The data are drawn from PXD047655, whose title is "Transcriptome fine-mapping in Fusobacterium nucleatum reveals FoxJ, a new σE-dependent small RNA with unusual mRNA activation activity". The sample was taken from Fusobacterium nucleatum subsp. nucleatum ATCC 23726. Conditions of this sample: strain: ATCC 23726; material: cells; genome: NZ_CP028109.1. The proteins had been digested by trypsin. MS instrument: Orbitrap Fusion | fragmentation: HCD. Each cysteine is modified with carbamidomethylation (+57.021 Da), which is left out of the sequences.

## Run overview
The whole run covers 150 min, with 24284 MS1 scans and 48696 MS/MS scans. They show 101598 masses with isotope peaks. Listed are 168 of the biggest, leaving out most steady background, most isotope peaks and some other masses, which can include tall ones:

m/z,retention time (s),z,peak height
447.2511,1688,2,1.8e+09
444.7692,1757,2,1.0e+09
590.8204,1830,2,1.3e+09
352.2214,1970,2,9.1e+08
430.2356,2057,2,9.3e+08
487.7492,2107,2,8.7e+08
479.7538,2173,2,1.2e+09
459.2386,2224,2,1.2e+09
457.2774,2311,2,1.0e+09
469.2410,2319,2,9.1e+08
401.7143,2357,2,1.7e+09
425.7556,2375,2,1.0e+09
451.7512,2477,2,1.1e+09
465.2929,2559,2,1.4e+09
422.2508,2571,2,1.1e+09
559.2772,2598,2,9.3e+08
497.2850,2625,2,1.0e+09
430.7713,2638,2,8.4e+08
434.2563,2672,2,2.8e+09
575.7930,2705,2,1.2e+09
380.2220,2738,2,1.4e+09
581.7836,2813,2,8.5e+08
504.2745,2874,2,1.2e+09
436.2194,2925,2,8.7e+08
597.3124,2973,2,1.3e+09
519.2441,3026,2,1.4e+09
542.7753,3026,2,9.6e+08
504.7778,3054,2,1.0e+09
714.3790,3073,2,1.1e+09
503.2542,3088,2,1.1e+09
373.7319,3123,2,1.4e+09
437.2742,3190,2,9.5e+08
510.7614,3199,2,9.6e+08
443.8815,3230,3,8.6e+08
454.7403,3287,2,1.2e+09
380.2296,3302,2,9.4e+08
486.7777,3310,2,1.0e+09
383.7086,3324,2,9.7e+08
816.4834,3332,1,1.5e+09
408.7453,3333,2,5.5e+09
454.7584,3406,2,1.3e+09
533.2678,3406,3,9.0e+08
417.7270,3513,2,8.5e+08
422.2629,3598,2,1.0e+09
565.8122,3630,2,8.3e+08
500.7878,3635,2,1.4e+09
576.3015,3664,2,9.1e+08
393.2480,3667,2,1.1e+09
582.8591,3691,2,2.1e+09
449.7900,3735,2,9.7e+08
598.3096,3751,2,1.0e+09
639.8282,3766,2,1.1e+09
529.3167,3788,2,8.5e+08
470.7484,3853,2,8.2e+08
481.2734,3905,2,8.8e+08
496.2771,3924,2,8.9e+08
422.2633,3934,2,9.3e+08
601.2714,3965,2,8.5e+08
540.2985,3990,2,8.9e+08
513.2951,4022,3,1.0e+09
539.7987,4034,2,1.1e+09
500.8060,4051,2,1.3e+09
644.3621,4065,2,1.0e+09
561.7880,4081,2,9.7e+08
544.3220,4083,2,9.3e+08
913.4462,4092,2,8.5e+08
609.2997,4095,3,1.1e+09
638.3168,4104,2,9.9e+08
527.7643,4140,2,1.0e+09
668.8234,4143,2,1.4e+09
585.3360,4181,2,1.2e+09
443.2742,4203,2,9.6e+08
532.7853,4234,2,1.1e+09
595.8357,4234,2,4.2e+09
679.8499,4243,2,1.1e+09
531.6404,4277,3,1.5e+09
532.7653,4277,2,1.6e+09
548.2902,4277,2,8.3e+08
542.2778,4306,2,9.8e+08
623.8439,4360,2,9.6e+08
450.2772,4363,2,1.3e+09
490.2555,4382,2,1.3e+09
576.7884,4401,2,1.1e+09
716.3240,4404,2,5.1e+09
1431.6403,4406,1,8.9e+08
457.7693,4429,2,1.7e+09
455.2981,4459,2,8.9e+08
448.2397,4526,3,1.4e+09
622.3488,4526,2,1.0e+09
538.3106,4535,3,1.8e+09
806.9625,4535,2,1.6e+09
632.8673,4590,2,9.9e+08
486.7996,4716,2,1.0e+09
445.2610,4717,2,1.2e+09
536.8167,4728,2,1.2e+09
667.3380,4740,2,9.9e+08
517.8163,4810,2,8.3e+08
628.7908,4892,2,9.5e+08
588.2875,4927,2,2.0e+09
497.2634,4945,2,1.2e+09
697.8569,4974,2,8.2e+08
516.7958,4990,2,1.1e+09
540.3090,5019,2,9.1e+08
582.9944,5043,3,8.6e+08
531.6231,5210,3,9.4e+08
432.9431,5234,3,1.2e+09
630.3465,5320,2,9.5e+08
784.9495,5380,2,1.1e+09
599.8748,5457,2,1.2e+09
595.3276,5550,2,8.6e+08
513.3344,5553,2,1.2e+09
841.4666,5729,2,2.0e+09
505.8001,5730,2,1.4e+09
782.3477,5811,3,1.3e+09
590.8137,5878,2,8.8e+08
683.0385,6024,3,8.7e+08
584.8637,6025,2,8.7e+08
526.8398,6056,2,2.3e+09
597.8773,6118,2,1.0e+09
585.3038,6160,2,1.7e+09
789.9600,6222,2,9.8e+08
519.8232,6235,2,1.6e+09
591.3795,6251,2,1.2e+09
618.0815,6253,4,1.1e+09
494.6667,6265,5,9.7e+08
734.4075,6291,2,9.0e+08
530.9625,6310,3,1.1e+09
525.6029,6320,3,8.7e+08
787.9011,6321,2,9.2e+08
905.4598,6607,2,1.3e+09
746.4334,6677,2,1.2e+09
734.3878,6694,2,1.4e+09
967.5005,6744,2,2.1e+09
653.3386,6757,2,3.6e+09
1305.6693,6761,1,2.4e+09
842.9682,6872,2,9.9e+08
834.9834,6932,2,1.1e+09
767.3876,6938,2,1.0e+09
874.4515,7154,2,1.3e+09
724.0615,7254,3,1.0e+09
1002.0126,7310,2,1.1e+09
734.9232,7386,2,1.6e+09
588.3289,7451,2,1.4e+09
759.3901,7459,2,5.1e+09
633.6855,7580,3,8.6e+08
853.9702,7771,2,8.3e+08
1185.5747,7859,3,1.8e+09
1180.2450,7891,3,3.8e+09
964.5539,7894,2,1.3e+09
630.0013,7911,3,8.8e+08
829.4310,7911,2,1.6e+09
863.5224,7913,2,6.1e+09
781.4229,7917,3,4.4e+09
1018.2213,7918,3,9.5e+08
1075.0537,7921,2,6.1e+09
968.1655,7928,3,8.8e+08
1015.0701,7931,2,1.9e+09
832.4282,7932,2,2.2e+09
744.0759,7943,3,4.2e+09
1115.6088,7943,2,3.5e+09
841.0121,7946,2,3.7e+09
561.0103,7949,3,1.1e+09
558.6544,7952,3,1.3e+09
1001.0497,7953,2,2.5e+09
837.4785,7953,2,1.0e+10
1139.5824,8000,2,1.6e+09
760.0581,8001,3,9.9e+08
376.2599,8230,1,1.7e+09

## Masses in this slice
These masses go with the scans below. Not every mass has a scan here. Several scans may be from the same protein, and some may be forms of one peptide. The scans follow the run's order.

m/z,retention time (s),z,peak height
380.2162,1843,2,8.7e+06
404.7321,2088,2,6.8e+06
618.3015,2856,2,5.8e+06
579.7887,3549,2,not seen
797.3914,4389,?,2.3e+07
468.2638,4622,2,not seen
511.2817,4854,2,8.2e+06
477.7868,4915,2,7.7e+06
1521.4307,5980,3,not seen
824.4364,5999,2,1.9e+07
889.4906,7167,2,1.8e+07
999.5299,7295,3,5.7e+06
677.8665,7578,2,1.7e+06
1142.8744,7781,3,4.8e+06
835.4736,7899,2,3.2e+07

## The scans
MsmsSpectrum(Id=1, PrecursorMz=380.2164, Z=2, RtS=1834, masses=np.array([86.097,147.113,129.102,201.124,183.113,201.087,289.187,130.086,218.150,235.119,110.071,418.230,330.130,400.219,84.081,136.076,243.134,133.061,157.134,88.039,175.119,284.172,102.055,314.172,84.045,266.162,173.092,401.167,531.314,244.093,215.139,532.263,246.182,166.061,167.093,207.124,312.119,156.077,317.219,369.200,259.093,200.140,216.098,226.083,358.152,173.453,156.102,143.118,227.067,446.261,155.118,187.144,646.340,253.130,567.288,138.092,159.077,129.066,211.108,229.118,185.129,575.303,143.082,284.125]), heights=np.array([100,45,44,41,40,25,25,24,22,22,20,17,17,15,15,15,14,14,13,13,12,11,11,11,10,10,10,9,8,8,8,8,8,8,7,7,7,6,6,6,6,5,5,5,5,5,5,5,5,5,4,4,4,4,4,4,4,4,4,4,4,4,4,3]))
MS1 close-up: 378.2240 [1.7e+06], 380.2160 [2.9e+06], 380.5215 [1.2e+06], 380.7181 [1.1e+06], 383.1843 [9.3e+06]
Matched peaks: 147.113 -> y(1) +K; 246.182 -> y(2) +V; 317.219 -> y(3) +A; 446.261 -> y(4) +E; 575.303 -> y(5) +E; 646.340 -> y(6) +A; 185.129 -> b(2) +LA; 314.172 -> b(3) +E; 129.102 -> y(1)-H2O; 130.086 -> y(1)-NH3; 157.134 -> a(2); 312.119 -> int(AEE-H2O); 330.130 -> int(AEE); 401.167 -> int(AEEA); 84.045 -> E-H2O immonium; 84.081 -> K-NH3 immonium; 86.097 -> L/I immonium; 102.055 -> E immonium
Call: LAEEAVK [low] or LAEDIAK [very low] or LAEVEAK [very low]
Protein: uroporphyrinogen-III C-methyltransferase (cobA, D5RAQ2), if the peptide is right

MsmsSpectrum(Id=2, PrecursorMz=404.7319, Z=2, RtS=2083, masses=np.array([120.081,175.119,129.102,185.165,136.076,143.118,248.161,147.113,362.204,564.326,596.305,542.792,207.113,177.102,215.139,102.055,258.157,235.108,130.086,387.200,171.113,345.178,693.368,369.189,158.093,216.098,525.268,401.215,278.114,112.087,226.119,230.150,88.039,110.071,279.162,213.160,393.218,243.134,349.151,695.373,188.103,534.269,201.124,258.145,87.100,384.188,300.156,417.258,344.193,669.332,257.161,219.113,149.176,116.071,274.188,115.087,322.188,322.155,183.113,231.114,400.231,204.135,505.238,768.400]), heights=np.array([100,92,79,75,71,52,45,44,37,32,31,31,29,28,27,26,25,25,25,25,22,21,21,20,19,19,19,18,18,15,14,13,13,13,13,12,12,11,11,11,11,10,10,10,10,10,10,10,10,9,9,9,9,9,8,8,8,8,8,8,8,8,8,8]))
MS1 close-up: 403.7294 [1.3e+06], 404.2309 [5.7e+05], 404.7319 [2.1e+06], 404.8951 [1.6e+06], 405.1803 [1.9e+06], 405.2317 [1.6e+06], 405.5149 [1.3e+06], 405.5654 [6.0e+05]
Matched peaks: 147.113 -> y(1) +K; 248.161 -> y(2) +T; 362.204 -> y(3) +N; 525.268 -> y(4) +Y; 596.305 -> y(5) +A; 695.373 -> y(6) +V; 213.160 -> b(2) +IV; 129.102 -> y(1)-H2O; 130.086 -> y(1)-NH3; 230.150 -> y(2)-H2O; 344.193 -> y(3)-H2O; 345.178 -> y(3)-NH3; 185.165 -> a(2); 349.151 -> int(AYN); 136.076 -> Y immonium
Call: IVAYNTK [very high]
Protein: uroporphyrinogen-III C-methyltransferase (cobA, D5RAQ2)

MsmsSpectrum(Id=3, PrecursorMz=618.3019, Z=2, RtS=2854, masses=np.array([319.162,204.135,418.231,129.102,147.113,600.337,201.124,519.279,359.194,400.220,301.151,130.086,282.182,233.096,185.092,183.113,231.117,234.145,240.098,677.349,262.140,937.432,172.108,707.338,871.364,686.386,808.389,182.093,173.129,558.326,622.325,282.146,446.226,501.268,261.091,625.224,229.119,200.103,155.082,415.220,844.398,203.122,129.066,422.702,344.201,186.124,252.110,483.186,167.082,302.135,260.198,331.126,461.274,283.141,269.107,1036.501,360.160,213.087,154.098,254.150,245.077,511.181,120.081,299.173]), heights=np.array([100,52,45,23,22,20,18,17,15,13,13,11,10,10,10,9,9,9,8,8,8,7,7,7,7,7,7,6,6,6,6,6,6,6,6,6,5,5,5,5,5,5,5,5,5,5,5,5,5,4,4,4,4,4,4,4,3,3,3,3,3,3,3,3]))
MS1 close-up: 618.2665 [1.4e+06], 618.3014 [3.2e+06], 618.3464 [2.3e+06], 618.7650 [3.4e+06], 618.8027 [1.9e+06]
Matched peaks: 147.113 -> y(1) +K; 234.145 -> y(2) +S; 461.274 -> y(4) +NI; 677.349 -> y(6) +SE; 808.389 -> y(7) +M; 937.432 -> y(8) +E; 1036.501 -> y(9) +V; 200.103 -> b(2) +QA; 299.173 -> b(3) +V; 129.102 -> y(1)-H2O; 130.086 -> y(1)-NH3; 182.093 -> b(2)-H2O; 282.146 -> b(3)-NH3; 871.364 -> b(8)-H2O; 172.108 -> a(2)
Call: QAVEMSENISK [very high]
Protein: uroporphyrinogen-III C-methyltransferase (cobA, D5RAQ2)
Likely co-fragmented peptide: EMMHNFSPDK (2+), giving 261.091 -> b(2); 262.140 -> y(2); 359.194 -> y(3); 446.226 -> y(4); 707.338 -> y(6); 844.398 -> y(7)

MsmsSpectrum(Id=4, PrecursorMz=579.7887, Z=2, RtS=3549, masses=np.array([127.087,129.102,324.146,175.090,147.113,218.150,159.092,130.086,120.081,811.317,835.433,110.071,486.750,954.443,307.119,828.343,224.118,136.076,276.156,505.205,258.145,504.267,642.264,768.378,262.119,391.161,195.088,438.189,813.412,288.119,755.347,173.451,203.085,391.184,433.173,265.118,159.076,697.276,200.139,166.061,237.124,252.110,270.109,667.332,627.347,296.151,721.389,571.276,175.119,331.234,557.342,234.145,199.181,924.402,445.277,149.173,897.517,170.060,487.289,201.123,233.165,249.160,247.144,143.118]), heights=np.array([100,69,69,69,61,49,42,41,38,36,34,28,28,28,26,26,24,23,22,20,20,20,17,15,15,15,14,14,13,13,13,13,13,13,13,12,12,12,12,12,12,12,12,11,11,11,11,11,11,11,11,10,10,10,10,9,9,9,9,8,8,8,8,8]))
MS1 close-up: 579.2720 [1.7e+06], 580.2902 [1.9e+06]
Matched peaks: 147.113 -> y(1) +K; 218.150 -> y(2) +A; 331.234 -> y(3) +I; 445.277 -> y(4) +N; 721.389 -> y(6) +FE; 835.433 -> y(7) +N; 486.750 -> y(8)^2 +H; 324.146 -> b(2) +WH; 438.189 -> b(3) +N; 828.343 -> b(6) +FEN; 129.102 -> y(1)-H2O; 130.086 -> y(1)-NH3; 200.139 -> y(2)-H2O; 201.123 -> y(2)-NH3; 697.276 -> b(5)-NH3; 811.317 -> b(6)-NH3; 924.402 -> b(7)-NH3; 296.151 -> a(2); 571.276 -> p-NH3^2; 252.110 -> int(HN); 262.119 -> int(NF); 391.161 -> int(NFE); 505.205 -> int(NFEN); 110.071 -> H immonium; 120.081 -> F immonium; 159.092 -> W immonium
Call: WHNFENIAK [very high]
Protein: uroporphyrinogen-III C-methyltransferase (cobA, D5RAQ2)

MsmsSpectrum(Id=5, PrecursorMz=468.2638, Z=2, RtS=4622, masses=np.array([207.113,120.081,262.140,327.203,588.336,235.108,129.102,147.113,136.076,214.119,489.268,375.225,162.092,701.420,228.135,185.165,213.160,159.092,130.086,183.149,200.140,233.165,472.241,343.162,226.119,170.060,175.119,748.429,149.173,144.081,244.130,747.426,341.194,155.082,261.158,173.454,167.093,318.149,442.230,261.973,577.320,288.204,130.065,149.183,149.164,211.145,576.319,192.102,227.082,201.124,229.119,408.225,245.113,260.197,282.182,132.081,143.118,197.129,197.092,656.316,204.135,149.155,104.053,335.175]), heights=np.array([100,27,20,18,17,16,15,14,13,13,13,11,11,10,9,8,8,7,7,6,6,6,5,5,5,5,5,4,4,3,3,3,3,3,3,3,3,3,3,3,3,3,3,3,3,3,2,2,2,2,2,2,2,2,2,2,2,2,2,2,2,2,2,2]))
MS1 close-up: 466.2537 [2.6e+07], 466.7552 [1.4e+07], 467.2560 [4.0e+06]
Matched peaks: 147.113 -> y(1) +K; 262.140 -> y(2) +D; 375.225 -> y(3) +L; 489.268 -> y(4) +N; 588.336 -> y(5) +V; 701.420 -> y(6) +I; 235.108 -> b(2) +SF; 129.102 -> y(1)-H2O; 130.086 -> y(1)-NH3; 244.130 -> y(2)-H2O; 245.113 -> y(2)-NH3; 472.241 -> y(4)-NH3; 207.113 -> a(2); 185.165 -> int(IV-CO); 200.140 -> int(NL-CO); 201.124 -> int(LD-CO); 213.160 -> int(IV); 214.119 -> int(VN); 228.135 -> int(NL); 229.119 -> int(LD); 233.165 -> int(FI-CO); 261.158 -> int(FI); 327.203 -> int(IVN); 343.162 -> int(NLD); 442.230 -> int(VNLD); 120.081 -> F immonium
Call: SFIVNLDK [very high]
Protein: LytTr DNA-binding domain protein (ypdB, D5RAY8)

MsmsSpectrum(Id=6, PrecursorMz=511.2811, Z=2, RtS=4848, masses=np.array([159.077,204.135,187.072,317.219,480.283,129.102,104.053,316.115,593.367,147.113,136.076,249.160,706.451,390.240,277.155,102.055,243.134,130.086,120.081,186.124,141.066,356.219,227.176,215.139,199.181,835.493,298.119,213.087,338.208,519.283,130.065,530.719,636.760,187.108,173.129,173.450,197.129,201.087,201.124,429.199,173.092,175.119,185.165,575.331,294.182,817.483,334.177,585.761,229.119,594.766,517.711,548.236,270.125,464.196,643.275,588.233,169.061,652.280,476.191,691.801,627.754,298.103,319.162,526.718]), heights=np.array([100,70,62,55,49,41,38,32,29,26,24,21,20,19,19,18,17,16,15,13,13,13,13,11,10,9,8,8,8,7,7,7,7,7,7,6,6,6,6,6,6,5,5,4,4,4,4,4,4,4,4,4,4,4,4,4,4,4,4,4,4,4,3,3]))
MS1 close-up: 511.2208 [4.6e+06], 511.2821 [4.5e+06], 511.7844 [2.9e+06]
Matched peaks: 147.113 -> y(1) +K; 204.135 -> y(2) +G; 317.219 -> y(3) +L; 480.283 -> y(4) +Y; 593.367 -> y(5) +I; 706.451 -> y(6) +L; 835.493 -> y(7) +E; 187.072 -> b(2) +DA; 316.115 -> b(3) +E; 429.199 -> b(4) +L; 129.102 -> y(1)-H2O; 130.086 -> y(1)-NH3; 186.124 -> y(2)-H2O; 187.108 -> y(2)-NH3; 817.483 -> y(7)-H2O; 169.061 -> b(2)-H2O; 298.103 -> b(3)-H2O; 159.077 -> a(2); 173.092 -> int(AE-CO); 199.181 -> int(LI-CO); 201.087 -> int(AE); 215.139 -> int(EL-CO); 227.176 -> int(LI); 243.134 -> int(EL); 249.160 -> int(IY-CO); 277.155 -> int(IY); 334.177 -> int(YLG); 338.208 -> int(ELI-H2O); 356.219 -> int(ELI); 390.240 -> int(LIY); 519.283 -> int(ELIY); 102.055 -> E immonium; 136.076 -> Y immonium
Call: DAELIYLGK [very high]
Protein: uroporphyrinogen-III C-methyltransferase (cobA, D5RAQ2)

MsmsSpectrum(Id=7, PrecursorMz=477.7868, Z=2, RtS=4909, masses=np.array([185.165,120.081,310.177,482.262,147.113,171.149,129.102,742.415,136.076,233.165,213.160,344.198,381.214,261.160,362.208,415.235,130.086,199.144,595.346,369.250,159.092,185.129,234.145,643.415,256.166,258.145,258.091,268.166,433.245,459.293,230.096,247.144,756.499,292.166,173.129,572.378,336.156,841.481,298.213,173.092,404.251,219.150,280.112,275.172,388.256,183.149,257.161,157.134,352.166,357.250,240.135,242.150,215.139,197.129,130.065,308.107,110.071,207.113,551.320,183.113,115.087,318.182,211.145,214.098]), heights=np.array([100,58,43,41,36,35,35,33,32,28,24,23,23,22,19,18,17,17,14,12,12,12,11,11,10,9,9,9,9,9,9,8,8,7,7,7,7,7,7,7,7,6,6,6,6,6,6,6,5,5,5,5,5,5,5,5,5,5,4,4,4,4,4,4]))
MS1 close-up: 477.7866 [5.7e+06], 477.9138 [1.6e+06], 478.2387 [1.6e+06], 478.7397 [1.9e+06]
Matched peaks: 147.113 -> y(1) +K; 310.177 -> y(2) +Y; 381.214 -> y(3) +A; 482.262 -> y(4) +T; 595.346 -> y(5) +I; 742.415 -> y(6) +F; 841.481 -> y(7) +V; 213.160 -> b(2) +IV; 129.102 -> y(1)-H2O; 130.086 -> y(1)-NH3; 292.166 -> y(2)-H2O; 185.165 -> a(2); 173.092 -> int(TA); 197.129 -> int(IT-H2O); 215.139 -> int(IT); 219.150 -> int(VF-CO); 233.165 -> int(FI-CO); 247.144 -> int(VF); 261.160 -> int(FI); 336.156 -> int(TAY); 344.198 -> int(FIT-H2O); 362.208 -> int(FIT); 433.245 -> int(FITA); 120.081 -> F immonium; 136.076 -> Y immonium
Call: IVFITAYK [very high]
Protein: LytTr DNA-binding domain protein (ypdB, D5RAY8)

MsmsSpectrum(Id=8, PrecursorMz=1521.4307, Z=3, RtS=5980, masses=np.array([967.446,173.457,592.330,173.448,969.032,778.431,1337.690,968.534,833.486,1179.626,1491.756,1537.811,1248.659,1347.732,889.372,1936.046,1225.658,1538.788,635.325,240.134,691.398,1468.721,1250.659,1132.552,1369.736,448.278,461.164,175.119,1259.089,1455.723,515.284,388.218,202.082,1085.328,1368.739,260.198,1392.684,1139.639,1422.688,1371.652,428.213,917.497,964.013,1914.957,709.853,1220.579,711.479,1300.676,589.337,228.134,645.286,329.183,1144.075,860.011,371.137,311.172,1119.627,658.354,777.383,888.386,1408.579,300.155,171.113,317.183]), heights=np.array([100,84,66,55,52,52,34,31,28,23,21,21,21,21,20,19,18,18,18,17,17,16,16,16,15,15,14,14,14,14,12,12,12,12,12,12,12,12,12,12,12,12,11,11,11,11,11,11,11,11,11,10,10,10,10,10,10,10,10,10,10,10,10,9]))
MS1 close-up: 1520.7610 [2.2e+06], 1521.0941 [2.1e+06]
Matched peaks: no ion series assigned
Call: unidentified

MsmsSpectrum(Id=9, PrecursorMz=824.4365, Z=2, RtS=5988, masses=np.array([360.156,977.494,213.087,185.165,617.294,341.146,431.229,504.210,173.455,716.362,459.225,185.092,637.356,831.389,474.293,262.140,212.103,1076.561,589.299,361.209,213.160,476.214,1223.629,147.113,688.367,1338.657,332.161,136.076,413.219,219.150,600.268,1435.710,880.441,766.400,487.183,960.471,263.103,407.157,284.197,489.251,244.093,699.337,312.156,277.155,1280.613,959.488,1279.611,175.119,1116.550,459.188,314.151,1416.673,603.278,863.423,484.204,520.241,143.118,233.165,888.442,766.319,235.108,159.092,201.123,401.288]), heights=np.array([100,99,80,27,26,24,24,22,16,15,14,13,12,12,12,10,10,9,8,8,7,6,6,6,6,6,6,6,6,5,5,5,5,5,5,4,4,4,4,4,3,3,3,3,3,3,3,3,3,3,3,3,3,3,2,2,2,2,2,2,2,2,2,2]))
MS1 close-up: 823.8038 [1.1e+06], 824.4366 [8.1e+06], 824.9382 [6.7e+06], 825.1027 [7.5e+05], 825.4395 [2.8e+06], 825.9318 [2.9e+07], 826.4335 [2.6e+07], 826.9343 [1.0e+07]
Matched peaks: 147.113 -> y(1) +K; 262.140 -> y(2) +D; 361.209 -> y(3) +V; 474.293 -> y(4) +L; 637.356 -> y(5) +Y; 766.400 -> y(6) +E; 880.441 -> y(7) +N; 977.494 -> y(8) +P; 489.251 -> y(8)^2; 1076.561 -> y(9) +V; 1223.629 -> y(10) +F; 1338.657 -> y(11) +D; 1435.710 -> y(12) +P; 213.160 -> b(2) +IV; 863.423 -> y(7)-NH3; 959.488 -> y(8)-H2O; 960.471 -> y(8)-NH3; 185.165 -> a(2); 312.156 -> int(VPD); 341.146 -> int(PNE); 360.156 -> int(PDF); 407.157 -> int(NEY); 459.225 -> int(VPDF); 504.210 -> int(PNEY); 520.241 -> int(NEYL); 617.294 -> int(PNEYL); 716.362 -> int(PNEYLV); 136.076 -> Y immonium
Call: IVPDFVPNEYLVDK [very high]
Protein: uroporphyrinogen-III C-methyltransferase (cobA, D5RAQ2)

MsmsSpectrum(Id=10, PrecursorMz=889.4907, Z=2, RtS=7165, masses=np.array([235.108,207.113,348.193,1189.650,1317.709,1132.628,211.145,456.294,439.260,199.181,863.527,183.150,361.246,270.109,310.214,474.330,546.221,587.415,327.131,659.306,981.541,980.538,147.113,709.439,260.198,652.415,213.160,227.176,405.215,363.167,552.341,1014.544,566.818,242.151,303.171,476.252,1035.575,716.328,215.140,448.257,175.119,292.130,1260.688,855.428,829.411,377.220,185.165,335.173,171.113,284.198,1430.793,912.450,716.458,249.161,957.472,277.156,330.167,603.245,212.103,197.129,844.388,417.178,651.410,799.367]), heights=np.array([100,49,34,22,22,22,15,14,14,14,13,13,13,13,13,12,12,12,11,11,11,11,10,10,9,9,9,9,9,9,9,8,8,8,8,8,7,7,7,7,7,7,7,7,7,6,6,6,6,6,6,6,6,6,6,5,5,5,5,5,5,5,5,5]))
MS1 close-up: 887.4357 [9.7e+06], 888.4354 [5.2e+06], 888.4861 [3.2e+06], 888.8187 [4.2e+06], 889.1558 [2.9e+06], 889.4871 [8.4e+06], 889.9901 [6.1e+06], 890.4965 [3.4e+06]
Matched peaks: 147.113 -> y(1) +K; 260.198 -> y(2) +L; 361.246 -> y(3) +T; 474.330 -> y(4) +L; 587.415 -> y(5) +L; 716.458 -> y(6) +E; 863.527 -> y(7) +F; 1035.575 -> y(9) +GD; 1132.628 -> y(10) +P; 566.818 -> y(10)^2; 1189.650 -> y(11) +G; 1260.688 -> y(12) +A; 1317.709 -> y(13) +G; 1430.793 -> y(14) +I; 235.108 -> b(2) +AY; 348.193 -> b(3) +I; 207.113 -> a(2); 171.113 -> int(IG); 197.129 -> int(LT-H2O); 199.181 -> int(II-CO); 212.103 -> int(GPG); 215.140 -> int(LT); 227.176 -> int(II); 242.151 -> int(IGA); 249.161 -> int(YI-CO); 270.109 -> int(PGD); 277.156 -> int(YI); 284.198 -> int(IIG); 327.131 -> int(GPGD); 417.178 -> int(PGDF); 546.221 -> int(PGDFE); 659.306 -> int(PGDFEL)
Call: AYIIGAGPGDFELLTLK [low] or AYIIGAGPGDFELLTIK [low]
Protein: uroporphyrinogen-III C-methyltransferase (cobA, D5RAQ2)

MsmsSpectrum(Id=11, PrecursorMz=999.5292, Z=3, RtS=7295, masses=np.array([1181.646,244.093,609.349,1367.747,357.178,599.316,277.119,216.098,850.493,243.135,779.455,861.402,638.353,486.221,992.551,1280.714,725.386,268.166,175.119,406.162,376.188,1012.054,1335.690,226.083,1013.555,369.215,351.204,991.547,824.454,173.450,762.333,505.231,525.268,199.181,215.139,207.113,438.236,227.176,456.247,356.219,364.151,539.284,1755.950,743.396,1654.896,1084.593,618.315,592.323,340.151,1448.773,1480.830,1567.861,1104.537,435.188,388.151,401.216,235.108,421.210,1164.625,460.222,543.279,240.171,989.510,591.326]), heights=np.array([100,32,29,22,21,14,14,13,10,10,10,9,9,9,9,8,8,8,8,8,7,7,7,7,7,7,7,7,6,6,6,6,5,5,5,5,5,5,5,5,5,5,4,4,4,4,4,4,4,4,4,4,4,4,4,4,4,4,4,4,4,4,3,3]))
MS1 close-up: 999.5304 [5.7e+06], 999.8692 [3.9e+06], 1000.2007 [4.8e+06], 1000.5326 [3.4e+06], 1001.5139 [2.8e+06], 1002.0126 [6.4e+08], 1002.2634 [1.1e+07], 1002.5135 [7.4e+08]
Matched peaks: 175.119 -> y(1) +R; 609.349 -> y(5); 779.455 -> y(7) +GI; 850.493 -> y(8) +A; 1013.555 -> y(9) +Y; 1084.593 -> y(10) +A; 1181.646 -> y(11) +P; 591.326 -> y(11)^2; 1280.714 -> y(12) +V; 1367.747 -> y(13) +S; 1480.830 -> y(14) +I; 1567.861 -> y(15) +S; 1654.896 -> y(16) +S; 1755.950 -> y(17) +T; 1012.054 -> y(20)^2 +PGI; 244.093 -> b(2) +NE; 357.178 -> b(3) +I; 486.221 -> b(4) +E; 762.333 -> b(6) +FE; 861.402 -> b(7) +V; 592.323 -> y(5)-NH3; 1164.625 -> y(11)-NH3; 226.083 -> b(2)-H2O; 340.151 -> b(3)-NH3; 216.098 -> a(2); 207.113 -> int(AY-CO); 215.139 -> int(IT); 235.108 -> int(AY); 243.135 -> int(EI); 268.166 -> int(IPG); 277.119 -> int(EF); 369.215 -> int(PGIT); 376.188 -> int(FEV); 388.151 -> int(EFE-H2O); 406.162 -> int(EFE); 456.247 -> int(PGITS); 460.222 -> int(PAYAG); 505.231 -> int(EFEV); 543.279 -> int(PGITSS)
Call: NEIEFEVIPGITSSISVPAYAGIPVTHR [very high]
Protein: uroporphyrinogen-III C-methyltransferase (cobA, D5RAQ2)

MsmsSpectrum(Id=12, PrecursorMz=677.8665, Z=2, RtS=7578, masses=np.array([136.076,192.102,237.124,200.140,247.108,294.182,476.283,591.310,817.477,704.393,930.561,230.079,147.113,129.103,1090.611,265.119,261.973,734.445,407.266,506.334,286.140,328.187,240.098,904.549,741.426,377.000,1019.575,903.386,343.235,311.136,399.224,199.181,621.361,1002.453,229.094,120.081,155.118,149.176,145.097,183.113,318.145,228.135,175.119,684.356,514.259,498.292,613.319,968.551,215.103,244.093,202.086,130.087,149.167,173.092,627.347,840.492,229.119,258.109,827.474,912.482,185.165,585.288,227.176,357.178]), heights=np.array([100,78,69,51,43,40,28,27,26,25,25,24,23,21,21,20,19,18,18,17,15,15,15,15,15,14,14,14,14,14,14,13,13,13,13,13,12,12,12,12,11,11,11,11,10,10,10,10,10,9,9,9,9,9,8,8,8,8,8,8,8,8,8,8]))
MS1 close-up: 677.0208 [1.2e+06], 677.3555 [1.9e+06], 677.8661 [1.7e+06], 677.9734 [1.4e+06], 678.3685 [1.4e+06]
Matched peaks: 147.113 -> y(1) +K; 294.182 -> y(2) +F; 407.266 -> y(3) +I; 506.334 -> y(4) +V; 621.361 -> y(5) +D; 734.445 -> y(6) +L; 904.549 -> y(8) +GL; 1019.575 -> y(9) +D; 1090.611 -> y(10) +A; 265.119 -> b(2) +YT; 129.103 -> y(1)-H2O; 130.087 -> y(1)-NH3; 247.108 -> b(2)-H2O; 318.145 -> b(3)-H2O; 237.124 -> a(2); 244.093 -> int(ADG); 286.140 -> int(DGL); 328.187 -> int(LDV); 357.178 -> int(ADGL); 399.224 -> int(DGLL); 120.081 -> F immonium; 136.076 -> Y immonium
Call: YTADGLLDVIFK [very high]
Protein: uroporphyrinogen-III C-methyltransferase (cobA, D5RAQ2)
Likely co-fragmented peptide: MKVEDGENVVILLDSLTR (3+), giving 175.119 -> y(1); 476.283 -> y(4); 591.310 -> y(5); 704.393 -> y(6); 817.477 -> y(7); 903.386 -> b(8); 930.561 -> y(8); 1002.453 -> b(9)

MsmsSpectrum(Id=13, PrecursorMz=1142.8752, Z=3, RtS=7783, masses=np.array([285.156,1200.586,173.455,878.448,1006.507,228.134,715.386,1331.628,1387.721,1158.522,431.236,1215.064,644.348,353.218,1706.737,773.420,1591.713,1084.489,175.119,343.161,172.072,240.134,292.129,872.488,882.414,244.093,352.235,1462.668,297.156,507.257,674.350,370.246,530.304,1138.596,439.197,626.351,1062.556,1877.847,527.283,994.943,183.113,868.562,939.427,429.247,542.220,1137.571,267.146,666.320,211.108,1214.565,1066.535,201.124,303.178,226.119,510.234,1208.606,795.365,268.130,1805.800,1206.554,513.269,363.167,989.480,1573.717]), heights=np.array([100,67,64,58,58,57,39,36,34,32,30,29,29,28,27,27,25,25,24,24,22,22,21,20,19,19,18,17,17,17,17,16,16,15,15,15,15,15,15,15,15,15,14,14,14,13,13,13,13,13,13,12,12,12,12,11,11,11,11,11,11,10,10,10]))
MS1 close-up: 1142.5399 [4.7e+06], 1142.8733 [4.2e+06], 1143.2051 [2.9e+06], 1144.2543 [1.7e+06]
Matched peaks: no ion series assigned
Call: unassigned

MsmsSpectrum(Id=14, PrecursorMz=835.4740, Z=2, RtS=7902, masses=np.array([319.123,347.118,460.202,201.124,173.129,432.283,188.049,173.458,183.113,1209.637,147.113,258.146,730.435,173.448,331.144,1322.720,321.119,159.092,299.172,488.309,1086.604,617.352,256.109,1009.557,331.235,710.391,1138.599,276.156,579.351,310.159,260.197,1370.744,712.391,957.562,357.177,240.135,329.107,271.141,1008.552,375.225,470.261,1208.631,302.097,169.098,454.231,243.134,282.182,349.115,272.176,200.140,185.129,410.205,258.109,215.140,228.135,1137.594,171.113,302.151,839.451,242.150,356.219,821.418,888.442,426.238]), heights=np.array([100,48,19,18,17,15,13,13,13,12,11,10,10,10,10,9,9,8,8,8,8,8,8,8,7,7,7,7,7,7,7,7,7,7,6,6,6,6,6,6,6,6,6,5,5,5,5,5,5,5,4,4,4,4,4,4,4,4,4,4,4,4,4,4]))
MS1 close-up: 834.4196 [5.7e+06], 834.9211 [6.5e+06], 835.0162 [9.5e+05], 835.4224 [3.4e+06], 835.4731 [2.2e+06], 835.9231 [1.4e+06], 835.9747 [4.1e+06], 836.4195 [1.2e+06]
Matched peaks: 147.113 -> y(1) +K; 276.156 -> y(2) +E; 375.225 -> y(3) +V; 488.309 -> y(4) +L; 617.352 -> y(5) +E; 730.435 -> y(6) +L; 957.562 -> y(8) +NI; 1086.604 -> y(9) +E; 1370.744 -> y(12) +GNL; 201.124 -> b(2) +VT; 258.146 -> y(2)-H2O; 183.113 -> b(2)-H2O; 282.182 -> b(3)-H2O; 454.231 -> b(5)-NH3; 173.129 -> a(2); 271.141 -> int(VGN); 356.219 -> int(ILE); 357.177 -> int(NLE); 470.261 -> int(LENI)
Call: VTVGNLENILELVEK [very high]
Protein: uroporphyrinogen-III C-methyltransferase (cobA, D5RAQ2)

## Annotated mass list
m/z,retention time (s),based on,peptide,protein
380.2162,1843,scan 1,LAEEAVK (only a guess),"cobA, if the peptide is right"
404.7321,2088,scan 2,IVAYNTK,cobA
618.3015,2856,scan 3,QAVEMSENISK,cobA
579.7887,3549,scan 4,WHNFENIAK,cobA
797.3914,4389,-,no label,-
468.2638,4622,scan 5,SFIVNLDK,ypdB
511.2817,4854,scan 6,DAELIYLGK,cobA
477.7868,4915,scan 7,IVFITAYK,ypdB
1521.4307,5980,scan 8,no label,-
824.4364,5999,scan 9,IVPDFVPNEYLVDK,cobA
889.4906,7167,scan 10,AYIIGAGPGDFELLTLK (I or L uncertain),cobA
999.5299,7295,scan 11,NEIEFEVIPGITSSISVPAYAGIPVTHR,cobA
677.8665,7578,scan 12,YTADGLLDVIFK,cobA
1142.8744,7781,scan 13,no label,-
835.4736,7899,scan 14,VTVGNLENILELVEK,cobA

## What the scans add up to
- Scans 2, 3, 4, 6, 9, 10, 11, 12 and 14: 9 peptides of uroporphyrinogen-III C-methyltransferase (cobA, D5RAQ2). These scans cover residues 6-22, 50-58, 108-135, 154-162, 207-221, 262-272, 343-356, 397-403 and 474-485 of its 485 residues. Scan 1 may belong here too.
- Scans 5 and 7: 2 peptides of LytTr DNA-binding domain protein (ypdB, D5RAY8). These scans cover residues 78-85 and 194-201 of its 240 residues.